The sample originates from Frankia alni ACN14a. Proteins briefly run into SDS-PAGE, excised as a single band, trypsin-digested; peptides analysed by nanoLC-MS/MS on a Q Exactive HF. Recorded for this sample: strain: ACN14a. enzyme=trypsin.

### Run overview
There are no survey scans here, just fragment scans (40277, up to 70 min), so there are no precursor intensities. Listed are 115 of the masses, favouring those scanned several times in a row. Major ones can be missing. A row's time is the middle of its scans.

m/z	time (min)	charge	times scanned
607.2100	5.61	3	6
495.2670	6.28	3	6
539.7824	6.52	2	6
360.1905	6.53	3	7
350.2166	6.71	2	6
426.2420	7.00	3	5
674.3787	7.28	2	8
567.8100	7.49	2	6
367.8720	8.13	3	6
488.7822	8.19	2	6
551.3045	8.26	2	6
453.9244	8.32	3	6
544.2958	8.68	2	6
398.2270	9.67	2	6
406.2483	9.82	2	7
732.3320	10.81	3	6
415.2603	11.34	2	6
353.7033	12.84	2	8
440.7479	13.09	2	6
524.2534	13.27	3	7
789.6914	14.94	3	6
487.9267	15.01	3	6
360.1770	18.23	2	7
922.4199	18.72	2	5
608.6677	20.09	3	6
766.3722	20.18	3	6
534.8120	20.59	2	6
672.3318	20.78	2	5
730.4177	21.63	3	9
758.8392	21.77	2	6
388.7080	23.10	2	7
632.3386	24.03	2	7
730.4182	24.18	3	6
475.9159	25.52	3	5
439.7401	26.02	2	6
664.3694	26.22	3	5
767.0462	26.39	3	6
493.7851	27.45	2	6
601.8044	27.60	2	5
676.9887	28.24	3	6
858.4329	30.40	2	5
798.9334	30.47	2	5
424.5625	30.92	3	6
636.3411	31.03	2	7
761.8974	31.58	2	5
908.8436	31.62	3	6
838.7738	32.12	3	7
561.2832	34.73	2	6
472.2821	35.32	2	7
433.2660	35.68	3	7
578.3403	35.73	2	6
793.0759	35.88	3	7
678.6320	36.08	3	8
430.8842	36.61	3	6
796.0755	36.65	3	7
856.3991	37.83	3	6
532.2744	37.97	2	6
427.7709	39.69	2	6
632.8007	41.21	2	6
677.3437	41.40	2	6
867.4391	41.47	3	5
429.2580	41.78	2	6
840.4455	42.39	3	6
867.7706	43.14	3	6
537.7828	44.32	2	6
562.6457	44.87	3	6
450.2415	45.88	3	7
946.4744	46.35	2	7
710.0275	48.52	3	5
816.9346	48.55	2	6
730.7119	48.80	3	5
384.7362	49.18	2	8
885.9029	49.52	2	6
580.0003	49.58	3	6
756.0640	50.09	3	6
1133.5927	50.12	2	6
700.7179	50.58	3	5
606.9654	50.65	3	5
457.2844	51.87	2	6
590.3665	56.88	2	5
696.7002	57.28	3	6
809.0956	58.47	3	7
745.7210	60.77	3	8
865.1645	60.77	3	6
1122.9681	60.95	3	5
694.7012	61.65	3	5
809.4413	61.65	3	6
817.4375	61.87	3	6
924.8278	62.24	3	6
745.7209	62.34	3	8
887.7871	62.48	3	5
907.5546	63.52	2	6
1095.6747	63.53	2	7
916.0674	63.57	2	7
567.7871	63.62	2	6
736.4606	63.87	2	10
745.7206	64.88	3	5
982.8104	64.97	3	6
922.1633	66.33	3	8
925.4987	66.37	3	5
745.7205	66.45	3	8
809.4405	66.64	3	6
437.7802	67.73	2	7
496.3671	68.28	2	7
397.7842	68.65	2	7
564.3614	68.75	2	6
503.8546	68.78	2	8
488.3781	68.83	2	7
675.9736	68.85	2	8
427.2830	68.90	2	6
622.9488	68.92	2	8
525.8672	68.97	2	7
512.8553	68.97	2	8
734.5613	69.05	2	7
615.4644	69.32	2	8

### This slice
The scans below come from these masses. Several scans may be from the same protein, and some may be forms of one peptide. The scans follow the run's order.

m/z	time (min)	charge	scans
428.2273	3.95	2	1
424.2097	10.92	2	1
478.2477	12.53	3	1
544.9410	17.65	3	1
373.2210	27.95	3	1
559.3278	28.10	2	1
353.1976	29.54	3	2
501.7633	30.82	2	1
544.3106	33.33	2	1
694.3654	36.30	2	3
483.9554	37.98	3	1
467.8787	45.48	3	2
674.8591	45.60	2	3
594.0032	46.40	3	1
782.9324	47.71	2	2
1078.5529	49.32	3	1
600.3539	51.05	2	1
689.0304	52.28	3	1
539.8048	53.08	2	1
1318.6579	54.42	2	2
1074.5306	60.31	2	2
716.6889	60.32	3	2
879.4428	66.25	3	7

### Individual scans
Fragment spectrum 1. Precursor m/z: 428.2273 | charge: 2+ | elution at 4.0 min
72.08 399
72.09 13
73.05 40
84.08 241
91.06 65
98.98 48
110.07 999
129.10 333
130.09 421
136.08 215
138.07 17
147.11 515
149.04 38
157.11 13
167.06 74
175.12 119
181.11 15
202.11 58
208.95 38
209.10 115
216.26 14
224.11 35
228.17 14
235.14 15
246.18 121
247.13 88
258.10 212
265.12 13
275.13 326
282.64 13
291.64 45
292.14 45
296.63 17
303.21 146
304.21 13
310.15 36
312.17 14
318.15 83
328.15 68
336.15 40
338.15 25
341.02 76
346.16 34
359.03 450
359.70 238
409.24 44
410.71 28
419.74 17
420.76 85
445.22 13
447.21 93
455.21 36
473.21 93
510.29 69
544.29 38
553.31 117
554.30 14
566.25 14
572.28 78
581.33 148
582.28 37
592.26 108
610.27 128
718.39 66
Assignments: 147.11 [y1 +K]; 246.18 [y2 +V]; 409.24 [y3 +Y]; 510.29 [y4 +T]; 581.33 [y5 +A]; 718.39 [y6 +H]; 359.70 [y6^2]; 275.13 [b2 +HH]; 346.16 [b3 +A]; 447.21 [b4 +T]; 224.11 [b4^2]; 610.27 [b5 +Y]; 129.10 [y1-H2O]; 130.09 [y1-NH3]; 228.17 [y2-H2O]; 328.15 [b3-H2O]; 592.26 [b5-H2O]; 296.63 [b5-H2O^2]; 247.13 [a2]; 582.28 [a5]; 181.11 [internal HA-CO]; 209.10 [internal HA]; 265.12 [internal TY]; 292.14 [internal HAT-H2O]; 310.15 [internal HAT]; 318.15 [internal ATY-H2O]; 336.15 [internal ATY]; 473.21 [internal HATY]; 72.08 [V immonium]; 84.08 [K-NH3 immonium]; 110.07 [H immonium]; 136.08 [Y immonium]
Ranking: {"HHATYVK": 0.99}

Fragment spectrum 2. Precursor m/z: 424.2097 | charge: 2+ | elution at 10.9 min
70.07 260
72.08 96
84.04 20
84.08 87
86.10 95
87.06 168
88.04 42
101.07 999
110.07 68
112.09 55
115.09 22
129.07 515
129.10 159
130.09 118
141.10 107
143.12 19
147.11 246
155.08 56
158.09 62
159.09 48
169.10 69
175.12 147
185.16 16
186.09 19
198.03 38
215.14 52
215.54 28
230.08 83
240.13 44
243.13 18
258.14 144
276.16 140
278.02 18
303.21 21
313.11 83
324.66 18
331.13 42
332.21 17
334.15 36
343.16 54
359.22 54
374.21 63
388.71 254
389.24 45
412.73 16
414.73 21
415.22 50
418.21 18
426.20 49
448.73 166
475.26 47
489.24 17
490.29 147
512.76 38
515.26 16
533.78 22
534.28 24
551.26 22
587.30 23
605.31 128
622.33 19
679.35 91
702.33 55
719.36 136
Assignments: 147.11 [y1 +K]; 276.16 [y2 +E]; 389.24 [y3 +L]; 490.29 [y4 +T]; 605.31 [y5 +D]; 719.36 [y6 +N]; 129.07 [b2 +GA]; 129.10 [y1-H2O]; 130.09 [y1-NH3]; 258.14 [y2-H2O]; 587.30 [y5-H2O]; 702.33 [y6-NH3]; 101.07 [a2]; 158.09 [internal AN-CO]; 186.09 [internal AN]; 215.14 [internal TL]; 230.08 [internal ND]; 243.13 [internal LE]; 313.11 [internal NDT-H2O]; 331.13 [internal NDT]; 84.04 [E-H2O immonium]; 84.08 [K-NH3 immonium]; 86.10 [L/I immonium]; 87.06 [N immonium]; 88.04 [D immonium]
Ranking: {"GANDTLEK": 0.99}

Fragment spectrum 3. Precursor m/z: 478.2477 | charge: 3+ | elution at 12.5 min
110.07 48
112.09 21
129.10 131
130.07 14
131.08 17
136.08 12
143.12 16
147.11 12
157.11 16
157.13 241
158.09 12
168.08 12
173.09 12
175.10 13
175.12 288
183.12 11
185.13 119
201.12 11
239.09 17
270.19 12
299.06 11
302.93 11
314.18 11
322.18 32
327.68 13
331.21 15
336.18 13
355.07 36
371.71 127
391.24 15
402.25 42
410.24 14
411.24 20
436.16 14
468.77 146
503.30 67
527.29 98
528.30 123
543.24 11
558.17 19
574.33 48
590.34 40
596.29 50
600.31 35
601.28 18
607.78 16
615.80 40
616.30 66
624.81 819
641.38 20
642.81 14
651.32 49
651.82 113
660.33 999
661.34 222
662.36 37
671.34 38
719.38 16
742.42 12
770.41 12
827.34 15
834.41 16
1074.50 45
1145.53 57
Assignments: 175.12 [y1 +R]; 590.34 [y4 +TWK]; 719.38 [y5 +E]; 834.41 [y6 +D]; 596.29 [y9^2 +SNR]; 624.81 [y10^2 +G]; 660.33 [y11^2 +A]; 185.13 [b2 +IA]; 157.11 [y1-H2O]; 158.09 [y1-NH3]; 615.80 [y10-H2O^2]; 616.30 [y10-NH3^2]; 651.32 [y11-H2O^2]; 651.82 [y11-NH3^2]; 157.13 [a2]; 112.09 [R-NH3 immonium]
Ranking: {"IAGSNRDETWKR": 0.99}

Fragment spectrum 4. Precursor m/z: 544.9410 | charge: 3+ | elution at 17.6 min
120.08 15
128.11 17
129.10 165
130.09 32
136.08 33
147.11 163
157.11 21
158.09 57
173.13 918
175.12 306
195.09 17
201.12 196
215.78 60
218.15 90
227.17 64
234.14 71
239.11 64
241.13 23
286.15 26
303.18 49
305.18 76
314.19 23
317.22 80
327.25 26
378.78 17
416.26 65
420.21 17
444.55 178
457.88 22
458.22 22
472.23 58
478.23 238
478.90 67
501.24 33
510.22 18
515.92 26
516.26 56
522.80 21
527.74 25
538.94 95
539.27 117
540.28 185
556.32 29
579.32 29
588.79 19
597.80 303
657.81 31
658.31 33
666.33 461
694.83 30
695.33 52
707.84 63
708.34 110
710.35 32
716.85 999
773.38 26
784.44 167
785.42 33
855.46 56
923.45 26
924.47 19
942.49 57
Assignments: 175.12 [y1 +R]; 303.18 [y2 +Q]; 416.26 [y3 +L]; 579.32 [y4 +Y]; 923.45 [y7 +QES]; 540.28 [y8^2 +R]; 597.80 [y9^2 +D]; 666.33 [y10^2 +H]; 444.55 [y10^3]; 716.85 [y11^2 +T]; 478.23 [y11^3]; 773.38 [y12^2 +L]; 201.12 [b2 +SL]; 710.35 [b6]; 527.74 [b9^2 +QES]; 157.11 [y1-H2O]; 158.09 [y1-NH3]; 588.79 [y9-H2O^2]; 657.81 [y10-NH3^2]; 707.84 [y11-H2O^2]; 708.34 [y11-NH3^2]; 173.13 [a2]; 538.94 [precursor-H2O^3]; 539.27 [precursor-NH3^3]; 239.11 [internal TH]; 501.24 [internal RQES]; 136.08 [Y immonium]; 658.31 [y10-NH3^2 M+1]
Ranking: {"SLTHDRQESYLQR": 0.99}

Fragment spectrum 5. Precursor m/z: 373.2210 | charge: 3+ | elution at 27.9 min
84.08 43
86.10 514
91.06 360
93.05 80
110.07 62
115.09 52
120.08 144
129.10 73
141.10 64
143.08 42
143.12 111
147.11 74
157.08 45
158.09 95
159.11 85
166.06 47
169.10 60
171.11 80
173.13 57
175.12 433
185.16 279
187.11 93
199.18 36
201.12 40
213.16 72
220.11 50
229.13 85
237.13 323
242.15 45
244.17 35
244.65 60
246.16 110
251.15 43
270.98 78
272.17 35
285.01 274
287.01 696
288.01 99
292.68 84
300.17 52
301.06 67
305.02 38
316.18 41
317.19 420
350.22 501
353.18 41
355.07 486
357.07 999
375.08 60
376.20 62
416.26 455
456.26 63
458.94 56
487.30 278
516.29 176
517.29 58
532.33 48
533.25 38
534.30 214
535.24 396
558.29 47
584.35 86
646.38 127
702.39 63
Assignments: 175.12 [y1 +R]; 246.16 [y2 +A]; 317.19 [y3 +A]; 416.26 [y4 +V]; 487.30 [y5 +A]; 584.35 [y6 +P]; 292.68 [y6^2]; 237.13 [b2 +VH]; 350.22 [b3 +L]; 534.30 [b5 +PS]; 316.18 [b6^2 +P]; 702.39 [b7 +A]; 158.09 [y1-NH3]; 229.13 [y2-NH3]; 300.17 [y3-NH3]; 516.29 [b5-H2O]; 115.09 [internal AA-CO]; 141.10 [internal PA-CO]; 143.08 [internal AA]; 143.12 [internal AV-CO]; 169.10 [internal PA]; 171.11 [internal AV]; 242.15 [internal AVA]; 251.15 [internal HL]; 353.18 [internal PSPA]; 86.10 [L/I immonium]; 110.07 [H immonium]
Ranking: {"VHLPSPAVAAR": 0.99}

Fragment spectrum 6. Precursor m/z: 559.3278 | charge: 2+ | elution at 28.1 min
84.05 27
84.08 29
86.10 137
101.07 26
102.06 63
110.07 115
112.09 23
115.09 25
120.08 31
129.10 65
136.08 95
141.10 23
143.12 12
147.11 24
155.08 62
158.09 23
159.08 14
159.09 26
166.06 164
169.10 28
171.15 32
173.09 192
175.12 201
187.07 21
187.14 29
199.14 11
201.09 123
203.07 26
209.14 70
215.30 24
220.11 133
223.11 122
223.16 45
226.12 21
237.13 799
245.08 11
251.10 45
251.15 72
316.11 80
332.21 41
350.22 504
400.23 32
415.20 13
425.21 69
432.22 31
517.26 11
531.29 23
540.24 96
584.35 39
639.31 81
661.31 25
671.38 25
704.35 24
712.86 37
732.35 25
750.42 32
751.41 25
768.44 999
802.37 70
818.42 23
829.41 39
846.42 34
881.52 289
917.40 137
The same neutral mass as scan 5, at another charge and at about the same time. The peaks in common include that scan's b2, b3, y1 and y6.
Assignments: 175.12 [y1 +R]; 584.35 [y6]; 671.38 [y7 +S]; 768.44 [y8 +P]; 881.52 [y9 +L]; 237.13 [b2 +VH]; 350.22 [b3 +L]; 158.09 [y1-NH3]; 750.42 [y8-H2O]; 751.41 [y8-NH3]; 332.21 [b3-H2O]; 209.14 [a2]; 141.10 [internal PA-CO]; 169.10 [internal PA]; 223.16 [internal HL-CO]; 251.15 [internal HL]; 86.10 [L/I immonium]; 110.07 [H immonium]; 112.09 [R-NH3 immonium]
Ranking: {"VHLPSPAVAAR": 0.99}
Probable second peptide in the scan: AEDYVDSYR, charge 2, m/z 559.24; its peaks: 201.09 [b2]; 316.11 [b3]; 425.21 [y3]; 540.24 [y4]; 639.31 [y5]; 802.37 [y6]; 917.40 [y7]

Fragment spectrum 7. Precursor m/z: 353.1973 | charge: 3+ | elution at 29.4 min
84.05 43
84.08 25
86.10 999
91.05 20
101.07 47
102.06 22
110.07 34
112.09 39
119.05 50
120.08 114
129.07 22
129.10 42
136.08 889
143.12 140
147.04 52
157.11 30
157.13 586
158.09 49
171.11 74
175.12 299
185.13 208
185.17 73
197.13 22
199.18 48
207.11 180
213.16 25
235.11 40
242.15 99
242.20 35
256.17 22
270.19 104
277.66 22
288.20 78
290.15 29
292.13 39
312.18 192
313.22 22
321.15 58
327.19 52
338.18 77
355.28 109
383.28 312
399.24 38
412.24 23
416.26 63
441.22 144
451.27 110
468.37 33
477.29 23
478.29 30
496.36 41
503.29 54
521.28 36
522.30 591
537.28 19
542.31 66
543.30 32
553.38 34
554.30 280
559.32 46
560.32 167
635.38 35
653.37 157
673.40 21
Assignments: 175.12 [y1 +R]; 312.18 [y2 +H]; 441.22 [y3 +E]; 554.30 [y4 +L]; 277.66 [y4^2]; 653.37 [y5 +V]; 327.19 [y5^2]; 412.24 [y7^2 +GL]; 235.11 [b2 +YA]; 292.13 [b3 +G]; 157.11 [y1-H2O]; 158.09 [y1-NH3]; 537.28 [y4-NH3]; 207.11 [a2]; 101.07 [internal AG-CO]; 129.07 [internal AG]; 143.12 [internal GL-CO]; 171.11 [internal GL]; 185.17 [internal LV-CO]; 213.16 [internal LV]; 242.15 [internal AGL]; 84.05 [E-H2O immonium]; 86.10 [L/I immonium]; 102.06 [E immonium]; 110.07 [H immonium]; 112.09 [R-NH3 immonium]; 136.08 [Y immonium]
Ranking: {"YAGLVLEHR": 0.99}

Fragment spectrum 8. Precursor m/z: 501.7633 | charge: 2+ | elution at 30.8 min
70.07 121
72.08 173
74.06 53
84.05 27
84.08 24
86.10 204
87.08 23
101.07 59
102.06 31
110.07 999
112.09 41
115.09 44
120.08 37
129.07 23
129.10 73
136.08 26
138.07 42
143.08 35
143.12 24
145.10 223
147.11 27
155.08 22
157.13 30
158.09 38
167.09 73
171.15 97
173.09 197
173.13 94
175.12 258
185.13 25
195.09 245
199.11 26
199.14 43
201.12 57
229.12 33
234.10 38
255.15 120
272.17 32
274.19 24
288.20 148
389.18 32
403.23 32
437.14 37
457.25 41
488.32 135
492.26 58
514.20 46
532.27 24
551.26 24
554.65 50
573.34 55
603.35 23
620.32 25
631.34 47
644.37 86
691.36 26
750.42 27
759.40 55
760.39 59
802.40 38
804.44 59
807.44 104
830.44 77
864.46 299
Assignments: 175.12 [y1 +R]; 288.20 [y2 +L]; 403.23 [y3 +D]; 573.34 [y5 +GI]; 644.37 [y6 +A]; 759.40 [y7 +D]; 830.44 [y8 +A]; 173.09 [b2 +TA]; 158.09 [y1-NH3]; 155.08 [b2-H2O]; 74.06 [a1]; 145.10 [a2]; 86.10 [L/I immonium]; 112.09 [R-NH3 immonium]
Ranking: {"TAADAGIDLR": 0.98}
Probable second peptide in the scan: HGGFDLTVR, charge 2, m/z 501.26; its peaks: 195.09 [b2]; 274.19 [y2]; 488.32 [y4]; 514.20 [b5]; 603.35 [y5]; 750.42 [y6]; 807.44 [y7]; 864.46 [y8]

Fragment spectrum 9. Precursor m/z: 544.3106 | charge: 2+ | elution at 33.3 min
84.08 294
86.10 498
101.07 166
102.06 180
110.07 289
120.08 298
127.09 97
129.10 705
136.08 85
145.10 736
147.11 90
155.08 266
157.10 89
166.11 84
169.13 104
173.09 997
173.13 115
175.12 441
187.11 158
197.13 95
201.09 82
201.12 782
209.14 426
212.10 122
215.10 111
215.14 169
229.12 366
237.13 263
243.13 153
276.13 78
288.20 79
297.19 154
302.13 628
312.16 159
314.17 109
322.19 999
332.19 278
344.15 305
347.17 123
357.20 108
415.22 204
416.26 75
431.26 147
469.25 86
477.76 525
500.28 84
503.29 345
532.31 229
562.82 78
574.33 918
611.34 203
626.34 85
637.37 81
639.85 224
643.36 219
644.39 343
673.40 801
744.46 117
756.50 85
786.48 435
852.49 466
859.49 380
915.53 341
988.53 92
Assignments: 175.12 [y1 +R]; 288.20 [y2 +L]; 416.26 [y3 +Q]; 503.29 [y4 +S]; 574.33 [y5 +A]; 673.40 [y6 +V]; 786.48 [y7 +L]; 915.53 [y8 +E]; 173.09 [b2 +TA]; 302.13 [b3 +E]; 415.22 [b4 +L]; 155.08 [b2-H2O]; 145.10 [a2]; 314.17 [internal AEL]; 86.10 [L/I immonium]; 101.07 [Q immonium]; 102.06 [E immonium]
Ranking: {"TAELVASQLR": 0.99}
Probable second peptide in the scan: VEDVLTVGQK, charge 2, m/z 544.30; its peaks: 147.11 [y1]; 229.12 [b2]; 332.19 [y3]; 344.15 [b3]; 431.26 [y4]; 532.31 [y5]; 744.46 [y7]; 859.49 [y8]; 988.53 [y9]

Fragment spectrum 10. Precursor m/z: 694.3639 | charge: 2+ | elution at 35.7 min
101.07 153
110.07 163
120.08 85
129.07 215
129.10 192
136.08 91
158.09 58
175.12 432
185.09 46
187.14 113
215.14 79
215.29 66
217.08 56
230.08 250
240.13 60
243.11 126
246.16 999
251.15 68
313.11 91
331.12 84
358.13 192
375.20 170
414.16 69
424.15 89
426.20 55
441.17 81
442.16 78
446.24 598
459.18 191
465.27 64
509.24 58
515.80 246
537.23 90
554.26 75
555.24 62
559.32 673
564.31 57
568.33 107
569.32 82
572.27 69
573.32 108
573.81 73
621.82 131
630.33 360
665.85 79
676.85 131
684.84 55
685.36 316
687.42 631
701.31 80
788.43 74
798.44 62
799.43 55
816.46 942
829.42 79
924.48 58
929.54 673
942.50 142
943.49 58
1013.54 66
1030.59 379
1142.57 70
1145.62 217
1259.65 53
Compared with scan 2, this peptide measures about 540.31 Da heavier. Recurring here: scan 2's b2. Shifted by that mass: that scan's y1 to 687.42 (y6 here), y2 to 816.46 (y7 here), y3 to 929.54 (y8 here), y4 to 1030.59 (y9 here), y5 to 1145.62 (y10 here).
Assignments: 175.12 [y1 +R]; 246.16 [y2 +A]; 375.20 [y3 +E]; 446.24 [y4 +A]; 559.32 [y5 +I]; 687.42 [y6 +K]; 816.46 [y7 +E]; 929.54 [y8 +L]; 465.27 [y8^2]; 1030.59 [y9 +T]; 515.80 [y9^2]; 1145.62 [y10 +D]; 1259.65 [y11 +N]; 630.33 [y11^2]; 665.85 [y12^2 +A]; 129.07 [b2 +GA]; 243.11 [b3 +N]; 358.13 [b4 +D]; 459.18 [b5 +T]; 572.27 [b6 +L]; 701.31 [b7 +E]; 942.50 [b9 +KI]; 1142.57 [b11 +AE]; 158.09 [y1-NH3]; 798.44 [y7-H2O]; 799.43 [y7-NH3]; 564.31 [y10-H2O^2]; 621.82 [y11-NH3^2]; 441.17 [b5-H2O]; 442.16 [b5-NH3]; 554.26 [b6-H2O]; 555.24 [b6-NH3]; 924.48 [b9-H2O]; 101.07 [a2]; 685.36 [precursor-H2O^2]; 187.14 [internal TL-CO]; 215.14 [internal TL]; 217.08 [internal DT]; 230.08 [internal ND]; 313.11 [internal NDT-H2O]; 331.12 [internal NDT]
Ranking: {"GANDTLEKIAEAR": 0.99}

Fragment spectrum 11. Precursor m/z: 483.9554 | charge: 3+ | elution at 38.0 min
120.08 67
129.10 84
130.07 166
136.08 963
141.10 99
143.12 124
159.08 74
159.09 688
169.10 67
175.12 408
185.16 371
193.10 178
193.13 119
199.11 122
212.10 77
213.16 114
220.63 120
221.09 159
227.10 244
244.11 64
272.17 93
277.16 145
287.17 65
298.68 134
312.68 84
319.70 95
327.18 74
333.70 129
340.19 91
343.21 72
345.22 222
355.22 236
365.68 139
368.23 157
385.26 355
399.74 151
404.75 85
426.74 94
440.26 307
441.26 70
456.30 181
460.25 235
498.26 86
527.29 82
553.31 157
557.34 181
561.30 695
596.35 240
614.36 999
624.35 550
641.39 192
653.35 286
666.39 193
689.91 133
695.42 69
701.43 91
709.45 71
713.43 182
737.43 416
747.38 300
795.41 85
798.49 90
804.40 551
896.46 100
Assignments: 175.12 [y1 +R]; 385.26 [y3 +PL]; 193.13 [y3^2]; 456.30 [y4 +A]; 557.34 [y5 +T]; 614.36 [y6 +G]; 713.43 [y7 +V]; 641.39 [y12^2]; 689.91 [y13^2 +P]; 169.10 [b2 +AP]; 624.35 [b6]; 312.68 [b6^2]; 737.43 [b7 +I]; 368.23 [y3-NH3]; 596.35 [y6-H2O]; 298.68 [y6-H2O^2]; 695.42 [y7-H2O]; 404.75 [y8-H2O^2]; 141.10 [a2]; 553.31 [internal PGRLE]; 666.39 [internal PGRLEI]
Ranking: {"APGRLEIVGTAPLR": 0.99}
Probable second peptide in the scan: IVPELTGPNSPAPR, charge 3, m/z 483.27; its peaks: 213.16 [b2]; 272.17 [y2]; 343.21 [y3]; 440.26 [y4]; 527.29 [y5]; 795.41 [y8]; 896.46 [y9]

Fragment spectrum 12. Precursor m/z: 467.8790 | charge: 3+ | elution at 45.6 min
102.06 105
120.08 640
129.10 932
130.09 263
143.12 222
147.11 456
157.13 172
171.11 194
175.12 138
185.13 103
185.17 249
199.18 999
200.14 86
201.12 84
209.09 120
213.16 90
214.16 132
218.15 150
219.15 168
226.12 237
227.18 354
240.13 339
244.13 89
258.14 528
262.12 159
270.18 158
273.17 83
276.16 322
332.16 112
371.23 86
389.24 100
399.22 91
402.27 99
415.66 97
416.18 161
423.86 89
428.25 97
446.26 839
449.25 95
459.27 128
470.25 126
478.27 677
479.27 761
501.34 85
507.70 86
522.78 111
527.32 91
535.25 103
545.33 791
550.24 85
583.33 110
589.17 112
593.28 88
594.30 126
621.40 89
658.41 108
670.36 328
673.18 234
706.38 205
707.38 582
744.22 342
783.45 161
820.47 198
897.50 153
Assignments: 147.11 [y1 +K]; 276.16 [y2 +E]; 389.24 [y3 +L]; 446.26 [y4 +G]; 545.33 [y5 +V]; 273.17 [y5^2]; 658.41 [y6 +I]; 244.13 [b2 +DK]; 673.18 [b6]; 744.22 [b7 +A]; 129.10 [y1-H2O]; 130.09 [y1-NH3]; 258.14 [y2-H2O]; 371.23 [y3-H2O]; 428.25 [y4-H2O]; 527.32 [y5-H2O]; 226.12 [b2-H2O]; 270.18 [internal IVG]; 399.22 [internal VGLE]; 102.06 [E immonium]; 120.08 [F immonium]
Ranking: {"DKGDFGAIVGLEK and an iron(III) ion in place of three protons (+52.911 Da), position not fixed by the fragments": 0.90}

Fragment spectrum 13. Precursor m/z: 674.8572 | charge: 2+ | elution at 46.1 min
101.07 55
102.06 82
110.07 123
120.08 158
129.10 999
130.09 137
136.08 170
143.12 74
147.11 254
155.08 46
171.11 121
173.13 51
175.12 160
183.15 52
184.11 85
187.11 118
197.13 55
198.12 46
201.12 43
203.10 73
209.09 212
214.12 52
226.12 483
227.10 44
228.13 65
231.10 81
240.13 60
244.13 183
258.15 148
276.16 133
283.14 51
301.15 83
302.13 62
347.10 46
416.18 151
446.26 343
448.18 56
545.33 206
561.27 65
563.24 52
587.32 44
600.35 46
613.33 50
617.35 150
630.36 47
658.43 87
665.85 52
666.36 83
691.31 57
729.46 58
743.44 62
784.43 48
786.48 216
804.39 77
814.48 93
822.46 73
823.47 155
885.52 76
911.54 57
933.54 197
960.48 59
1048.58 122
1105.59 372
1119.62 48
Compared with scan 12, the neutral mass is about 52.92 Da lighter. The peaks in common include scan 12's b2, y1, y2, y4 and y5. Moved by the same mass: that scan's b7 to 691.31.
Assignments: 147.11 [y1 +K]; 276.16 [y2 +E]; 446.26 [y4 +GL]; 545.33 [y5 +V]; 729.46 [y7 +AI]; 786.48 [y8 +G]; 933.54 [y9 +F]; 1048.58 [y10 +D]; 1105.59 [y11 +G]; 617.35 [y12^2 +K]; 244.13 [b2 +DK]; 301.15 [b3 +G]; 416.18 [b4 +D]; 563.24 [b5 +F]; 691.31 [b7 +GA]; 804.39 [b8 +I]; 960.48 [b10 +VG]; 129.10 [y1-H2O]; 130.09 [y1-NH3]; 258.15 [y2-H2O]; 226.12 [b2-H2O]; 227.10 [b2-NH3]; 283.14 [b3-H2O]; 665.85 [precursor-H2O^2]; 666.36 [precursor-NH3^2]; 143.12 [internal GL-CO]; 171.11 [internal GL]; 102.06 [E immonium]; 120.08 [F immonium]
Ranking: {"DKGDFGAIVGLEK": 0.99}

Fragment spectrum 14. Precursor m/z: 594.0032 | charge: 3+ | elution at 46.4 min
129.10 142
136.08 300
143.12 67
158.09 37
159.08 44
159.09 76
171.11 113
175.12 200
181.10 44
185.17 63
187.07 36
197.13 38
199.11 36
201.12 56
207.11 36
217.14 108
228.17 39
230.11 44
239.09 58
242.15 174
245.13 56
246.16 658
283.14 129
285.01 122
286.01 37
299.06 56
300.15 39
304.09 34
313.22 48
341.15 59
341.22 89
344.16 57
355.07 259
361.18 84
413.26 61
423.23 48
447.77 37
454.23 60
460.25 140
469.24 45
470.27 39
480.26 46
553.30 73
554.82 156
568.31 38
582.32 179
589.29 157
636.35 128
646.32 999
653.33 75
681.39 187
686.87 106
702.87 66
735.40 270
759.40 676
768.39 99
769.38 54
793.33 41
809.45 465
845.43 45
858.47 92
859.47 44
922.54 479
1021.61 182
Assignments: 175.12 [y1 +R]; 246.16 [y2 +A]; 361.18 [y3 +D]; 181.10 [y3^2]; 460.25 [y4 +V]; 589.29 [y5 +E]; 646.32 [y6 +G]; 759.40 [y7 +L]; 858.47 [y8 +V]; 242.15 [b3 +AGI]; 341.22 [b4 +V]; 809.45 [b9]; 922.54 [b10 +L]; 1021.61 [b11 +V]; 158.09 [y1-NH3]; 344.16 [y3-NH3]; 313.22 [a4]; 143.12 [internal GI-CO]; 159.08 [internal AD-CO]; 171.11 [internal GI]; 187.07 [internal AD]; 228.17 [internal VK]; 300.15 [internal ADL]; 341.15 [internal PGAD]; 454.23 [internal PGADL]; 553.30 [internal PGADLV]
Ranking: {"AGIVKPGADLVLGEVDAR": 0.99}

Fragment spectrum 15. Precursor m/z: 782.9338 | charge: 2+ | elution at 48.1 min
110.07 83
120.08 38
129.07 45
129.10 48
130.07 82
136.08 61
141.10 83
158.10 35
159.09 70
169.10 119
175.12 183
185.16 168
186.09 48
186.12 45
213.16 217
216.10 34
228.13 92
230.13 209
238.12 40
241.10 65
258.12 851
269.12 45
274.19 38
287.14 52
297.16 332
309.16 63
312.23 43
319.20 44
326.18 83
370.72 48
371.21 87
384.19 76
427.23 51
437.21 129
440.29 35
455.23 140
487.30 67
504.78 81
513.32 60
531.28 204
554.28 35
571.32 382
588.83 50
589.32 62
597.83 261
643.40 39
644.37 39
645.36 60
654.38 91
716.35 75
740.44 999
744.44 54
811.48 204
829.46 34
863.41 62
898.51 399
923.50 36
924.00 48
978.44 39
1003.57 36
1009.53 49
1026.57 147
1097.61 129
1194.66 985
Assignments: 175.12 [y1 +R]; 274.19 [y2 +V]; 487.30 [y5 +AAA]; 643.40 [y7 +GV]; 740.44 [y8 +P]; 370.72 [y8^2]; 811.48 [y9 +A]; 898.51 [y10 +S]; 1026.57 [y11 +Q]; 1097.61 [y12 +A]; 1194.66 [y13 +P]; 597.83 [y13^2]; 654.38 [y14^2 +I]; 258.12 [b2 +WA]; 371.21 [b3 +I]; 504.78 [y11-H2O^2]; 588.83 [y13-H2O^2]; 589.32 [y13-NH3^2]; 645.36 [y14-H2O^2]; 230.13 [a2]; 141.10 [internal PA-CO]; 169.10 [internal PA]; 216.10 [internal QS]; 228.13 [internal GVA]; 269.12 [internal AQS-H2O]; 287.14 [internal AQS]; 297.16 [internal PAQ]; 384.19 [internal PAQS]; 455.23 [internal PAQSA]; 159.09 [W immonium]
Ranking: {"WAIPAQSAPGVAAAVR": 0.99}

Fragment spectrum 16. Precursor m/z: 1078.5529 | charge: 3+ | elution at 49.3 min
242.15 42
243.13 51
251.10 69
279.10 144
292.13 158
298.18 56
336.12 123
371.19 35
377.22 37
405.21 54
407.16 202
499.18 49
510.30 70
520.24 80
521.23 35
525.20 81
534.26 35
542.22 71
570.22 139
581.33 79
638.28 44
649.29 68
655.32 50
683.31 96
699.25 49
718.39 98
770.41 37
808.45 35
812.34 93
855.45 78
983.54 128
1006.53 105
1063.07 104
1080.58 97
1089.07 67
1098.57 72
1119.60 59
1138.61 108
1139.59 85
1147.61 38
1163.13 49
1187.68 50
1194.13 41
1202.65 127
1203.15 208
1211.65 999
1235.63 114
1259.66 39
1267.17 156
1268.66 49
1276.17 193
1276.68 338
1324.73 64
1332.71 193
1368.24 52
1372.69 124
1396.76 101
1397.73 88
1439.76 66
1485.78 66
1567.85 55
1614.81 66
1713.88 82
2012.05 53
Relative to scan 1, this peptide measures about 2378.20 Da heavier. Shared peaks include that scan's y4, y5 and y6.
Assignments: 510.30 [y4]; 581.33 [y5 +A]; 718.39 [y6 +H]; 855.45 [y7 +H]; 983.54 [y8 +K]; 1098.57 [y9 +D]; 1235.63 [y10 +H]; 1372.69 [y11 +H]; 1485.78 [y12 +L]; 1614.81 [y13 +E]; 1713.88 [y14 +V]; 2012.05 [y17 +GQI]; 1006.53 [y17^2]; 1063.07 [y18^2 +I]; 1119.60 [y19^2 +I]; 1163.13 [y20^2 +S]; 1211.65 [y21^2 +P]; 1276.17 [y22^2 +E]; 1332.71 [y23^2 +L]; 1368.24 [y24^2 +A]; 1396.76 [y25^2 +G]; 279.10 [b2 +YD]; 499.18 [b4 +YG]; 570.22 [b5 +A]; 683.31 [b6 +L]; 812.34 [b7 +E]; 1202.65 [y21-H2O^2]; 1203.15 [y21-NH3^2]; 1267.17 [y22-H2O^2]; 251.10 [a2]; 542.22 [a5]; 242.15 [internal QI]; 243.13 [internal LE]; 292.13 [internal YGA]; 298.18 [internal PSI]; 336.12 [internal DYG]; 371.19 [internal GALE]; 405.21 [internal YGAL]; 407.16 [internal DYGA]; 1276.68 [y22^2 M+1]
Ranking: {"YDYGALEPSIIGQIVELHHDKHHATYVK": 0.99}

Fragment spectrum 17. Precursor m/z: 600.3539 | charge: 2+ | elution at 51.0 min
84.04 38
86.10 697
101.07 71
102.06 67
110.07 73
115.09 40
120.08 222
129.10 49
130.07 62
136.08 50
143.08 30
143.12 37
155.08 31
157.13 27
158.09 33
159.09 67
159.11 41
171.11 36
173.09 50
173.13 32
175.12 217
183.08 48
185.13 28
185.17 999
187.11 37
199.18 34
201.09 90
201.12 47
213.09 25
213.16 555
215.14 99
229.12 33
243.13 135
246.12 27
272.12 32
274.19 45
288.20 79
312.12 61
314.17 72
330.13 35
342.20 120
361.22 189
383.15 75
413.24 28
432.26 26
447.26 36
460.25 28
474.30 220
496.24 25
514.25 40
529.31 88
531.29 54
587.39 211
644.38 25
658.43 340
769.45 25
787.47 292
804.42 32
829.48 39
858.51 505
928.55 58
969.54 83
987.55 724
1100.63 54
Assignments: 175.12 [y1 +R]; 274.19 [y2 +V]; 361.22 [y3 +S]; 474.30 [y4 +I]; 587.39 [y5 +L]; 658.43 [y6 +A]; 787.47 [y7 +E]; 858.51 [y8 +A]; 987.55 [y9 +E]; 1100.63 [y10 +L]; 213.16 [b2 +VL]; 342.20 [b3 +E]; 413.24 [b4 +A]; 158.09 [y1-NH3]; 769.45 [y7-H2O]; 969.54 [y9-H2O]; 185.17 [a2]; 157.13 [internal AL-CO]; 159.11 [internal SV-CO]; 173.09 [internal EA-CO]; 173.13 [internal IS-CO]; 183.08 [internal EA-H2O]; 185.13 [internal AL]; 187.11 [internal SV]; 201.09 [internal EA]; 201.12 [internal IS]; 215.14 [internal LE-CO]; 243.13 [internal LE]; 272.12 [internal AEA]; 312.12 [internal EAE-H2O]; 314.17 [internal LEA]; 330.13 [internal EAE]; 84.04 [E-H2O immonium]; 86.10 [L/I immonium]; 102.06 [E immonium]
Ranking: {"VLEAEALISVR": 0.99}

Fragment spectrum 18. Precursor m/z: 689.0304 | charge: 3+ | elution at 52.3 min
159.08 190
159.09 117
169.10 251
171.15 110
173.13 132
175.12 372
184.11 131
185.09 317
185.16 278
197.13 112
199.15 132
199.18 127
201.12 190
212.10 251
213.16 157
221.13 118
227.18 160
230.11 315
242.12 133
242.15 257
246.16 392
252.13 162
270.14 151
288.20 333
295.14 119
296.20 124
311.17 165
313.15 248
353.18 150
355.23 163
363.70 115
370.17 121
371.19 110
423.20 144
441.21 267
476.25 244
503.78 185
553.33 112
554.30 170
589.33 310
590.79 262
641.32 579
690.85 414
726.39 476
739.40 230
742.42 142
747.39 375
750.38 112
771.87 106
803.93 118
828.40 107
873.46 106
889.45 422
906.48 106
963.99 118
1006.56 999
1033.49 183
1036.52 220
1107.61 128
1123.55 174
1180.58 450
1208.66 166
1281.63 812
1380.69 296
Assignments: 175.12 [y1 +R]; 246.16 [y2 +A]; 476.25 [y4 +TE]; 589.33 [y5 +L]; 726.39 [y6 +H]; 363.70 [y6^2]; 889.45 [y7 +Y]; 1036.52 [y8 +F]; 1123.55 [y9 +S]; 1180.58 [y10 +G]; 590.79 [y10^2]; 1281.63 [y11 +T]; 641.32 [y11^2]; 1380.69 [y12 +V]; 690.85 [y12^2]; 747.39 [y13^2 +L]; 803.93 [y14^2 +I]; 230.11 [b3 +AGT]; 212.10 [b3-H2O]; 313.15 [b4-H2O]; 370.17 [b5-H2O]; 441.21 [b6-H2O]; 554.30 [b7-H2O]; 159.08 [internal GT]; 173.13 [internal VT-CO]; 185.16 [internal LV-CO]; 199.18 [internal IL-CO]; 201.12 [internal VT]; 213.16 [internal LV]; 227.18 [internal IL]; 242.15 [internal GAI]; 355.23 [internal GAIL]
Ranking: {"AGTTGAILVTGSFYHLTEAR": 0.99}

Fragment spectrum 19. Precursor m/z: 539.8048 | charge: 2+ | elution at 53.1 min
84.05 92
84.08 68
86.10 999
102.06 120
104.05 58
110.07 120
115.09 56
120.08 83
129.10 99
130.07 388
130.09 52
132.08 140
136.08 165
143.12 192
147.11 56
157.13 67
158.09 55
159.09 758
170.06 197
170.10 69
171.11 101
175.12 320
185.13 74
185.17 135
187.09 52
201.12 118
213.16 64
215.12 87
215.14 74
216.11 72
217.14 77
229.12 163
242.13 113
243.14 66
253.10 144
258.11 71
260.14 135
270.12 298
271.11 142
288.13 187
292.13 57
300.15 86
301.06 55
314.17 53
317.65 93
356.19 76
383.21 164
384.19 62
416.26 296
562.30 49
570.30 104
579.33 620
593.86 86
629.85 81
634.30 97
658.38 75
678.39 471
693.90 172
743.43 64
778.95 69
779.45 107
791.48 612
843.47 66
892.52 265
Assignments: 175.12 [y1 +R]; 416.26 [y4 +GAL]; 579.33 [y5 +Y]; 678.39 [y6 +V]; 791.48 [y7 +L]; 892.52 [y8 +T]; 288.13 [b2 +WT]; 158.09 [y1-NH3]; 562.30 [y5-NH3]; 270.12 [b2-H2O]; 383.21 [b3-H2O]; 260.14 [a2]; 157.13 [internal AL-CO]; 185.13 [internal AL]; 185.17 [internal LV-CO]; 213.16 [internal LV]; 215.14 [internal TL]; 292.13 [internal YGA]; 86.10 [L/I immonium]; 136.08 [Y immonium]; 159.09 [W immonium]
Ranking: {"WTLVYGALR": 0.99}

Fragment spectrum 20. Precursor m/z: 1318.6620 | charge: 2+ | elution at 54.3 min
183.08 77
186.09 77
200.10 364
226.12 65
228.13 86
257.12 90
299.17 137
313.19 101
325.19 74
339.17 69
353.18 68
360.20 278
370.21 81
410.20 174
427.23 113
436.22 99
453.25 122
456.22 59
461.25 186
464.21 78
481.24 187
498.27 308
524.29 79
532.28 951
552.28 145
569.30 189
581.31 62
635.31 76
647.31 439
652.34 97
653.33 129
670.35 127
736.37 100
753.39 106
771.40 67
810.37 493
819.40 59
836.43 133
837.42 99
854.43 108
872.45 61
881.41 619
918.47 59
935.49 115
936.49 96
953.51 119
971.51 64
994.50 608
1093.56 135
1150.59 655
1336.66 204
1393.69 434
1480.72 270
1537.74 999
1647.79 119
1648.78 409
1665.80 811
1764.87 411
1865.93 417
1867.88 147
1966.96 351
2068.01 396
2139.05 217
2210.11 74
Assignments: 360.20 [y3 +GQR]; 461.25 [y4 +T]; 532.28 [y5 +A]; 647.31 [y6 +D]; 810.37 [y7 +Y]; 881.41 [y8 +A]; 994.50 [y9 +L]; 1093.56 [y10 +V]; 1150.59 [y11 +G]; 1336.66 [y12 +W]; 1393.69 [y13 +G]; 1480.72 [y14 +S]; 1537.74 [y15 +G]; 1665.80 [y16 +Q]; 1764.87 [y17 +V]; 1865.93 [y18 +T]; 1966.96 [y19 +T]; 2068.01 [y20 +T]; 2139.05 [y21 +A]; 200.10 [b2 +AQ]; 313.19 [b3 +L]; 427.23 [b4 +N]; 498.27 [b5 +A]; 569.30 [b6 +A]; 670.35 [b7 +T]; 771.40 [b8 +T]; 872.45 [b9 +T]; 971.51 [b10 +V]; 1647.79 [y16-H2O]; 1648.78 [y16-NH3]; 183.08 [b2-NH3]; 410.20 [b4-NH3]; 481.24 [b5-NH3]; 552.28 [b6-NH3]; 652.34 [b7-H2O]; 653.33 [b7-NH3]; 753.39 [b8-H2O]; 854.43 [b9-H2O]; 953.51 [b10-H2O]; 186.09 [internal NA]; 228.13 [internal LN]; 257.12 [internal NAA]; 299.17 [internal LNA]; 370.21 [internal LNAA]
Ranking: {"AQLNAATTTVQGSGWGVLAYDATGQR": 0.99}

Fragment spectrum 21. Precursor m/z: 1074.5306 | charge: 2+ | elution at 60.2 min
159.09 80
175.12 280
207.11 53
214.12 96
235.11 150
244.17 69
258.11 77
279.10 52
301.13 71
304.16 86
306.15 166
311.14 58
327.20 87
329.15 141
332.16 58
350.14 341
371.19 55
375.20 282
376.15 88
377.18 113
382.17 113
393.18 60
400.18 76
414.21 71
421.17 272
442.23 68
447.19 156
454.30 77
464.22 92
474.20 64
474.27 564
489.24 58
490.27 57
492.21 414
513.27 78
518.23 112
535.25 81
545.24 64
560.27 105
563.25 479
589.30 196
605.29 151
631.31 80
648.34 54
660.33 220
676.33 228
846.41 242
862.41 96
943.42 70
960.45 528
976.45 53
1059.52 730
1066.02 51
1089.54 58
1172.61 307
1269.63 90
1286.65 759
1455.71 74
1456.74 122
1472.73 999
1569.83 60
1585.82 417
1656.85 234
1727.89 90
Assignments: 175.12 [y1 +R]; 304.16 [y2 +E]; 375.20 [y3 +A]; 474.27 [y4 +V]; 589.30 [y5 +D]; 660.33 [y6 +A]; 846.41 [y7 +W]; 960.45 [y8 +N]; 1059.52 [y9 +V]; 1172.61 [y10 +I]; 1286.65 [y11 +N]; 1472.73 [y12 +W]; 1585.82 [y13 +L]; 1656.85 [y14 +A]; 1727.89 [y15 +A]; 350.14 [b3 +ADY]; 421.17 [b4 +A]; 492.21 [b5 +A]; 563.25 [b6 +A]; 676.33 [b7 +L]; 862.41 [b8 +W]; 976.45 [b9 +N]; 1089.54 [b10 +I]; 943.42 [y8-NH3]; 1269.63 [y11-NH3]; 1455.71 [y12-NH3]; 474.20 [b5-H2O]; 545.24 [b6-H2O]; 393.18 [a4]; 464.22 [a5]; 535.25 [a6]; 648.34 [a7]; 1066.02 [precursor-NH3^2]; 207.11 [internal YA-CO]; 214.12 [internal VN]; 235.11 [internal YA]; 279.10 [internal DY]; 301.13 [internal WN]; 306.15 [internal YAA]; 327.20 [internal NIV]; 377.18 [internal YAAA]; 159.09 [W immonium]
Ranking: {"ADYAAALWNIVNWADVAER": 0.98}

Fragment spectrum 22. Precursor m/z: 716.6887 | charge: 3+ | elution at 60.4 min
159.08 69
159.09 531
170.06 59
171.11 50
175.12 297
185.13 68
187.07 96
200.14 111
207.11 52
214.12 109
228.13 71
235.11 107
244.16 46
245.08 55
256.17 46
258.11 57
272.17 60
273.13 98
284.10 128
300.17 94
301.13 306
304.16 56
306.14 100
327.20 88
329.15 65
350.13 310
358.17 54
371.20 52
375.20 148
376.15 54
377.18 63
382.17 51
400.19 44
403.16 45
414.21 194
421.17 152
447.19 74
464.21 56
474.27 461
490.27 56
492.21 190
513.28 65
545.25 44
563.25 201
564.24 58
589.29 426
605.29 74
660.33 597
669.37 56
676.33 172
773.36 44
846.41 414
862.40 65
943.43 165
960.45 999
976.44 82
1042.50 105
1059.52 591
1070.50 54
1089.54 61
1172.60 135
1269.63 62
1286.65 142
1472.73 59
The same neutral mass as scan 21, in a different charge state and at about the same time. Recurring here: that scan's y5, y6, y7, y8, y9, y10, y11 and y12.
Assignments: 175.12 [y1 +R]; 304.16 [y2 +E]; 474.27 [y4 +VA]; 589.29 [y5 +D]; 660.33 [y6 +A]; 846.41 [y7 +W]; 960.45 [y8 +N]; 1059.52 [y9 +V]; 1172.60 [y10 +I]; 1286.65 [y11 +N]; 1472.73 [y12 +W]; 187.07 [b2 +AD]; 350.13 [b3 +Y]; 421.17 [b4 +A]; 492.21 [b5 +A]; 563.25 [b6 +A]; 676.33 [b7 +L]; 1089.54 [b10 +WNI]; 358.17 [y3-NH3]; 943.43 [y8-NH3]; 1042.50 [y9-NH3]; 1269.63 [y11-NH3]; 403.16 [b4-H2O]; 159.08 [a2]; 464.21 [a5]; 171.11 [internal VA]; 185.13 [internal AL]; 200.14 [internal NI-CO]; 207.11 [internal YA-CO]; 214.12 [internal VN]; 228.13 [internal NI]; 235.11 [internal YA]; 256.17 [internal AAL]; 272.17 [internal LW-CO]; 273.13 [internal WN-CO]; 300.17 [internal LW]; 301.13 [internal WN]; 306.14 [internal YAA]; 327.20 [internal NIV]; 377.18 [internal YAAA]; 414.21 [internal LWN]; 513.28 [internal WNIV]; 159.09 [W immonium]
Ranking: {"ADYAAALWNIVNWADVAER": 0.99}

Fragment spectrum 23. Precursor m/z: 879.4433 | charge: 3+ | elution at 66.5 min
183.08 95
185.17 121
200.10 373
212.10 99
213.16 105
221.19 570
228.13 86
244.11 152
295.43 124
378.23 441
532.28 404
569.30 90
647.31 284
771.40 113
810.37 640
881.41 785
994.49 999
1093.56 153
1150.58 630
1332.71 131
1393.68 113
Same neutral mass as scan 20, at another charge, but 12 min later. Shared peaks include that scan's y5, y6, y7, y8, y9, y10, y11 and y13.
Assignments: 532.28 [y5]; 647.31 [y6 +D]; 810.37 [y7 +Y]; 881.41 [y8 +A]; 994.49 [y9 +L]; 1093.56 [y10 +V]; 1150.58 [y11 +G]; 1393.68 [y13 +GW]; 200.10 [b2 +AQ]; 569.30 [b6]; 771.40 [b8 +TT]; 183.08 [b2-NH3]; 185.17 [internal VL-CO]; 213.16 [internal VL]; 228.13 [internal LN]; 244.11 [internal GW]
Ranking: {"AQLNAATTTVQGSGWGVLAYDATGQR": 0.90}

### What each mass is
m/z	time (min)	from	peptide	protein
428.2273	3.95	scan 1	HHATYVK	sodF
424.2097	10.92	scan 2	GANDTLEK	sodF
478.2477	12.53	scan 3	IAGSNRDETWKR	Transcriptional regulator (Q0RU79)
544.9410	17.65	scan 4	SLTHDRQESYLQR	Transcriptional regulator (Q0RU79)
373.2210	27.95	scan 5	VHLPSPAVAAR	Transcriptional regulator (GntR-family) (Q0RG33)
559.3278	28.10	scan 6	VHLPSPAVAAR	Transcriptional regulator (GntR-family) (Q0RG33)
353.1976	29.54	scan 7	YAGLVLEHR	Transcriptional regulator (GntR-family) (Q0RG33)
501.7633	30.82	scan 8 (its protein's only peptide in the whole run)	TAADAGIDLR	Diaminopimelate decarboxylase protein (Q0RBY7) (rests on one peptide)
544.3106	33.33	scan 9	TAELVASQLR	Transcriptional regulator (GntR-family) (Q0RG33)
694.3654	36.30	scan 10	GANDTLEKIAEAR	sodF
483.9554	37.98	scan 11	APGRLEIVGTAPLR	folC
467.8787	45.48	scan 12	DKGDFGAIVGLEK plus an iron(III) ion in place of three protons (+52.911 Da), site not determined	sodF
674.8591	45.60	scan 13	DKGDFGAIVGLEK	sodF
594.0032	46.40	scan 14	AGIVKPGADLVLGEVDAR	folC
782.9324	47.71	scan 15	WAIPAQSAPGVAAAVR	folC
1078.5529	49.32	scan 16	YDYGALEPSIIGQIVELHHDKHHATYVK	sodF
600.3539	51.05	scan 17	VLEAEALISVR	Transcriptional regulator (GntR-family) (Q0RG33)
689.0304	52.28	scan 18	AGTTGAILVTGSFYHLTEAR	folC
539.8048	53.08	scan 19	WTLVYGALR	folC
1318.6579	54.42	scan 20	AQLNAATTTVQGSGWGVLAYDATGQR	sodF
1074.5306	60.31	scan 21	ADYAAALWNIVNWADVAER	sodF
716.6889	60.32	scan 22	ADYAAALWNIVNWADVAER	sodF
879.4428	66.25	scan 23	AQLNAATTTVQGSGWGVLAYDATGQR	sodF

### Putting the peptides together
- Scans 1, 2, 10, 12, 13, 16, 20, 21, 22 and 23: 7 peptides of Superoxide dismutase (sodF, Q0RHP6). These scans cover residues 26-79, 126-151 and 190-208 of its 218 residues.
- Scans 3 and 4: 2 peptides of Transcriptional regulator (FRAAL0187, Q0RU79). These scans cover residues 3-14 and 114-126 of its 196 residues.
- Scans 5, 6, 7, 9 and 17: 4 peptides of Transcriptional regulator (GntR-family) (FRAAL4915, Q0RG33). These scans cover residues 10-19, 56-66 and 75-94 of its 263 residues.
- Scans 11, 14, 15, 18 and 19: 5 peptides of tetrahydrofolate synthase (folC, Q0RPH0). These scans cover residues 190-207, 295-308, 335-343, 385-400 and 406-425 of its 430 residues.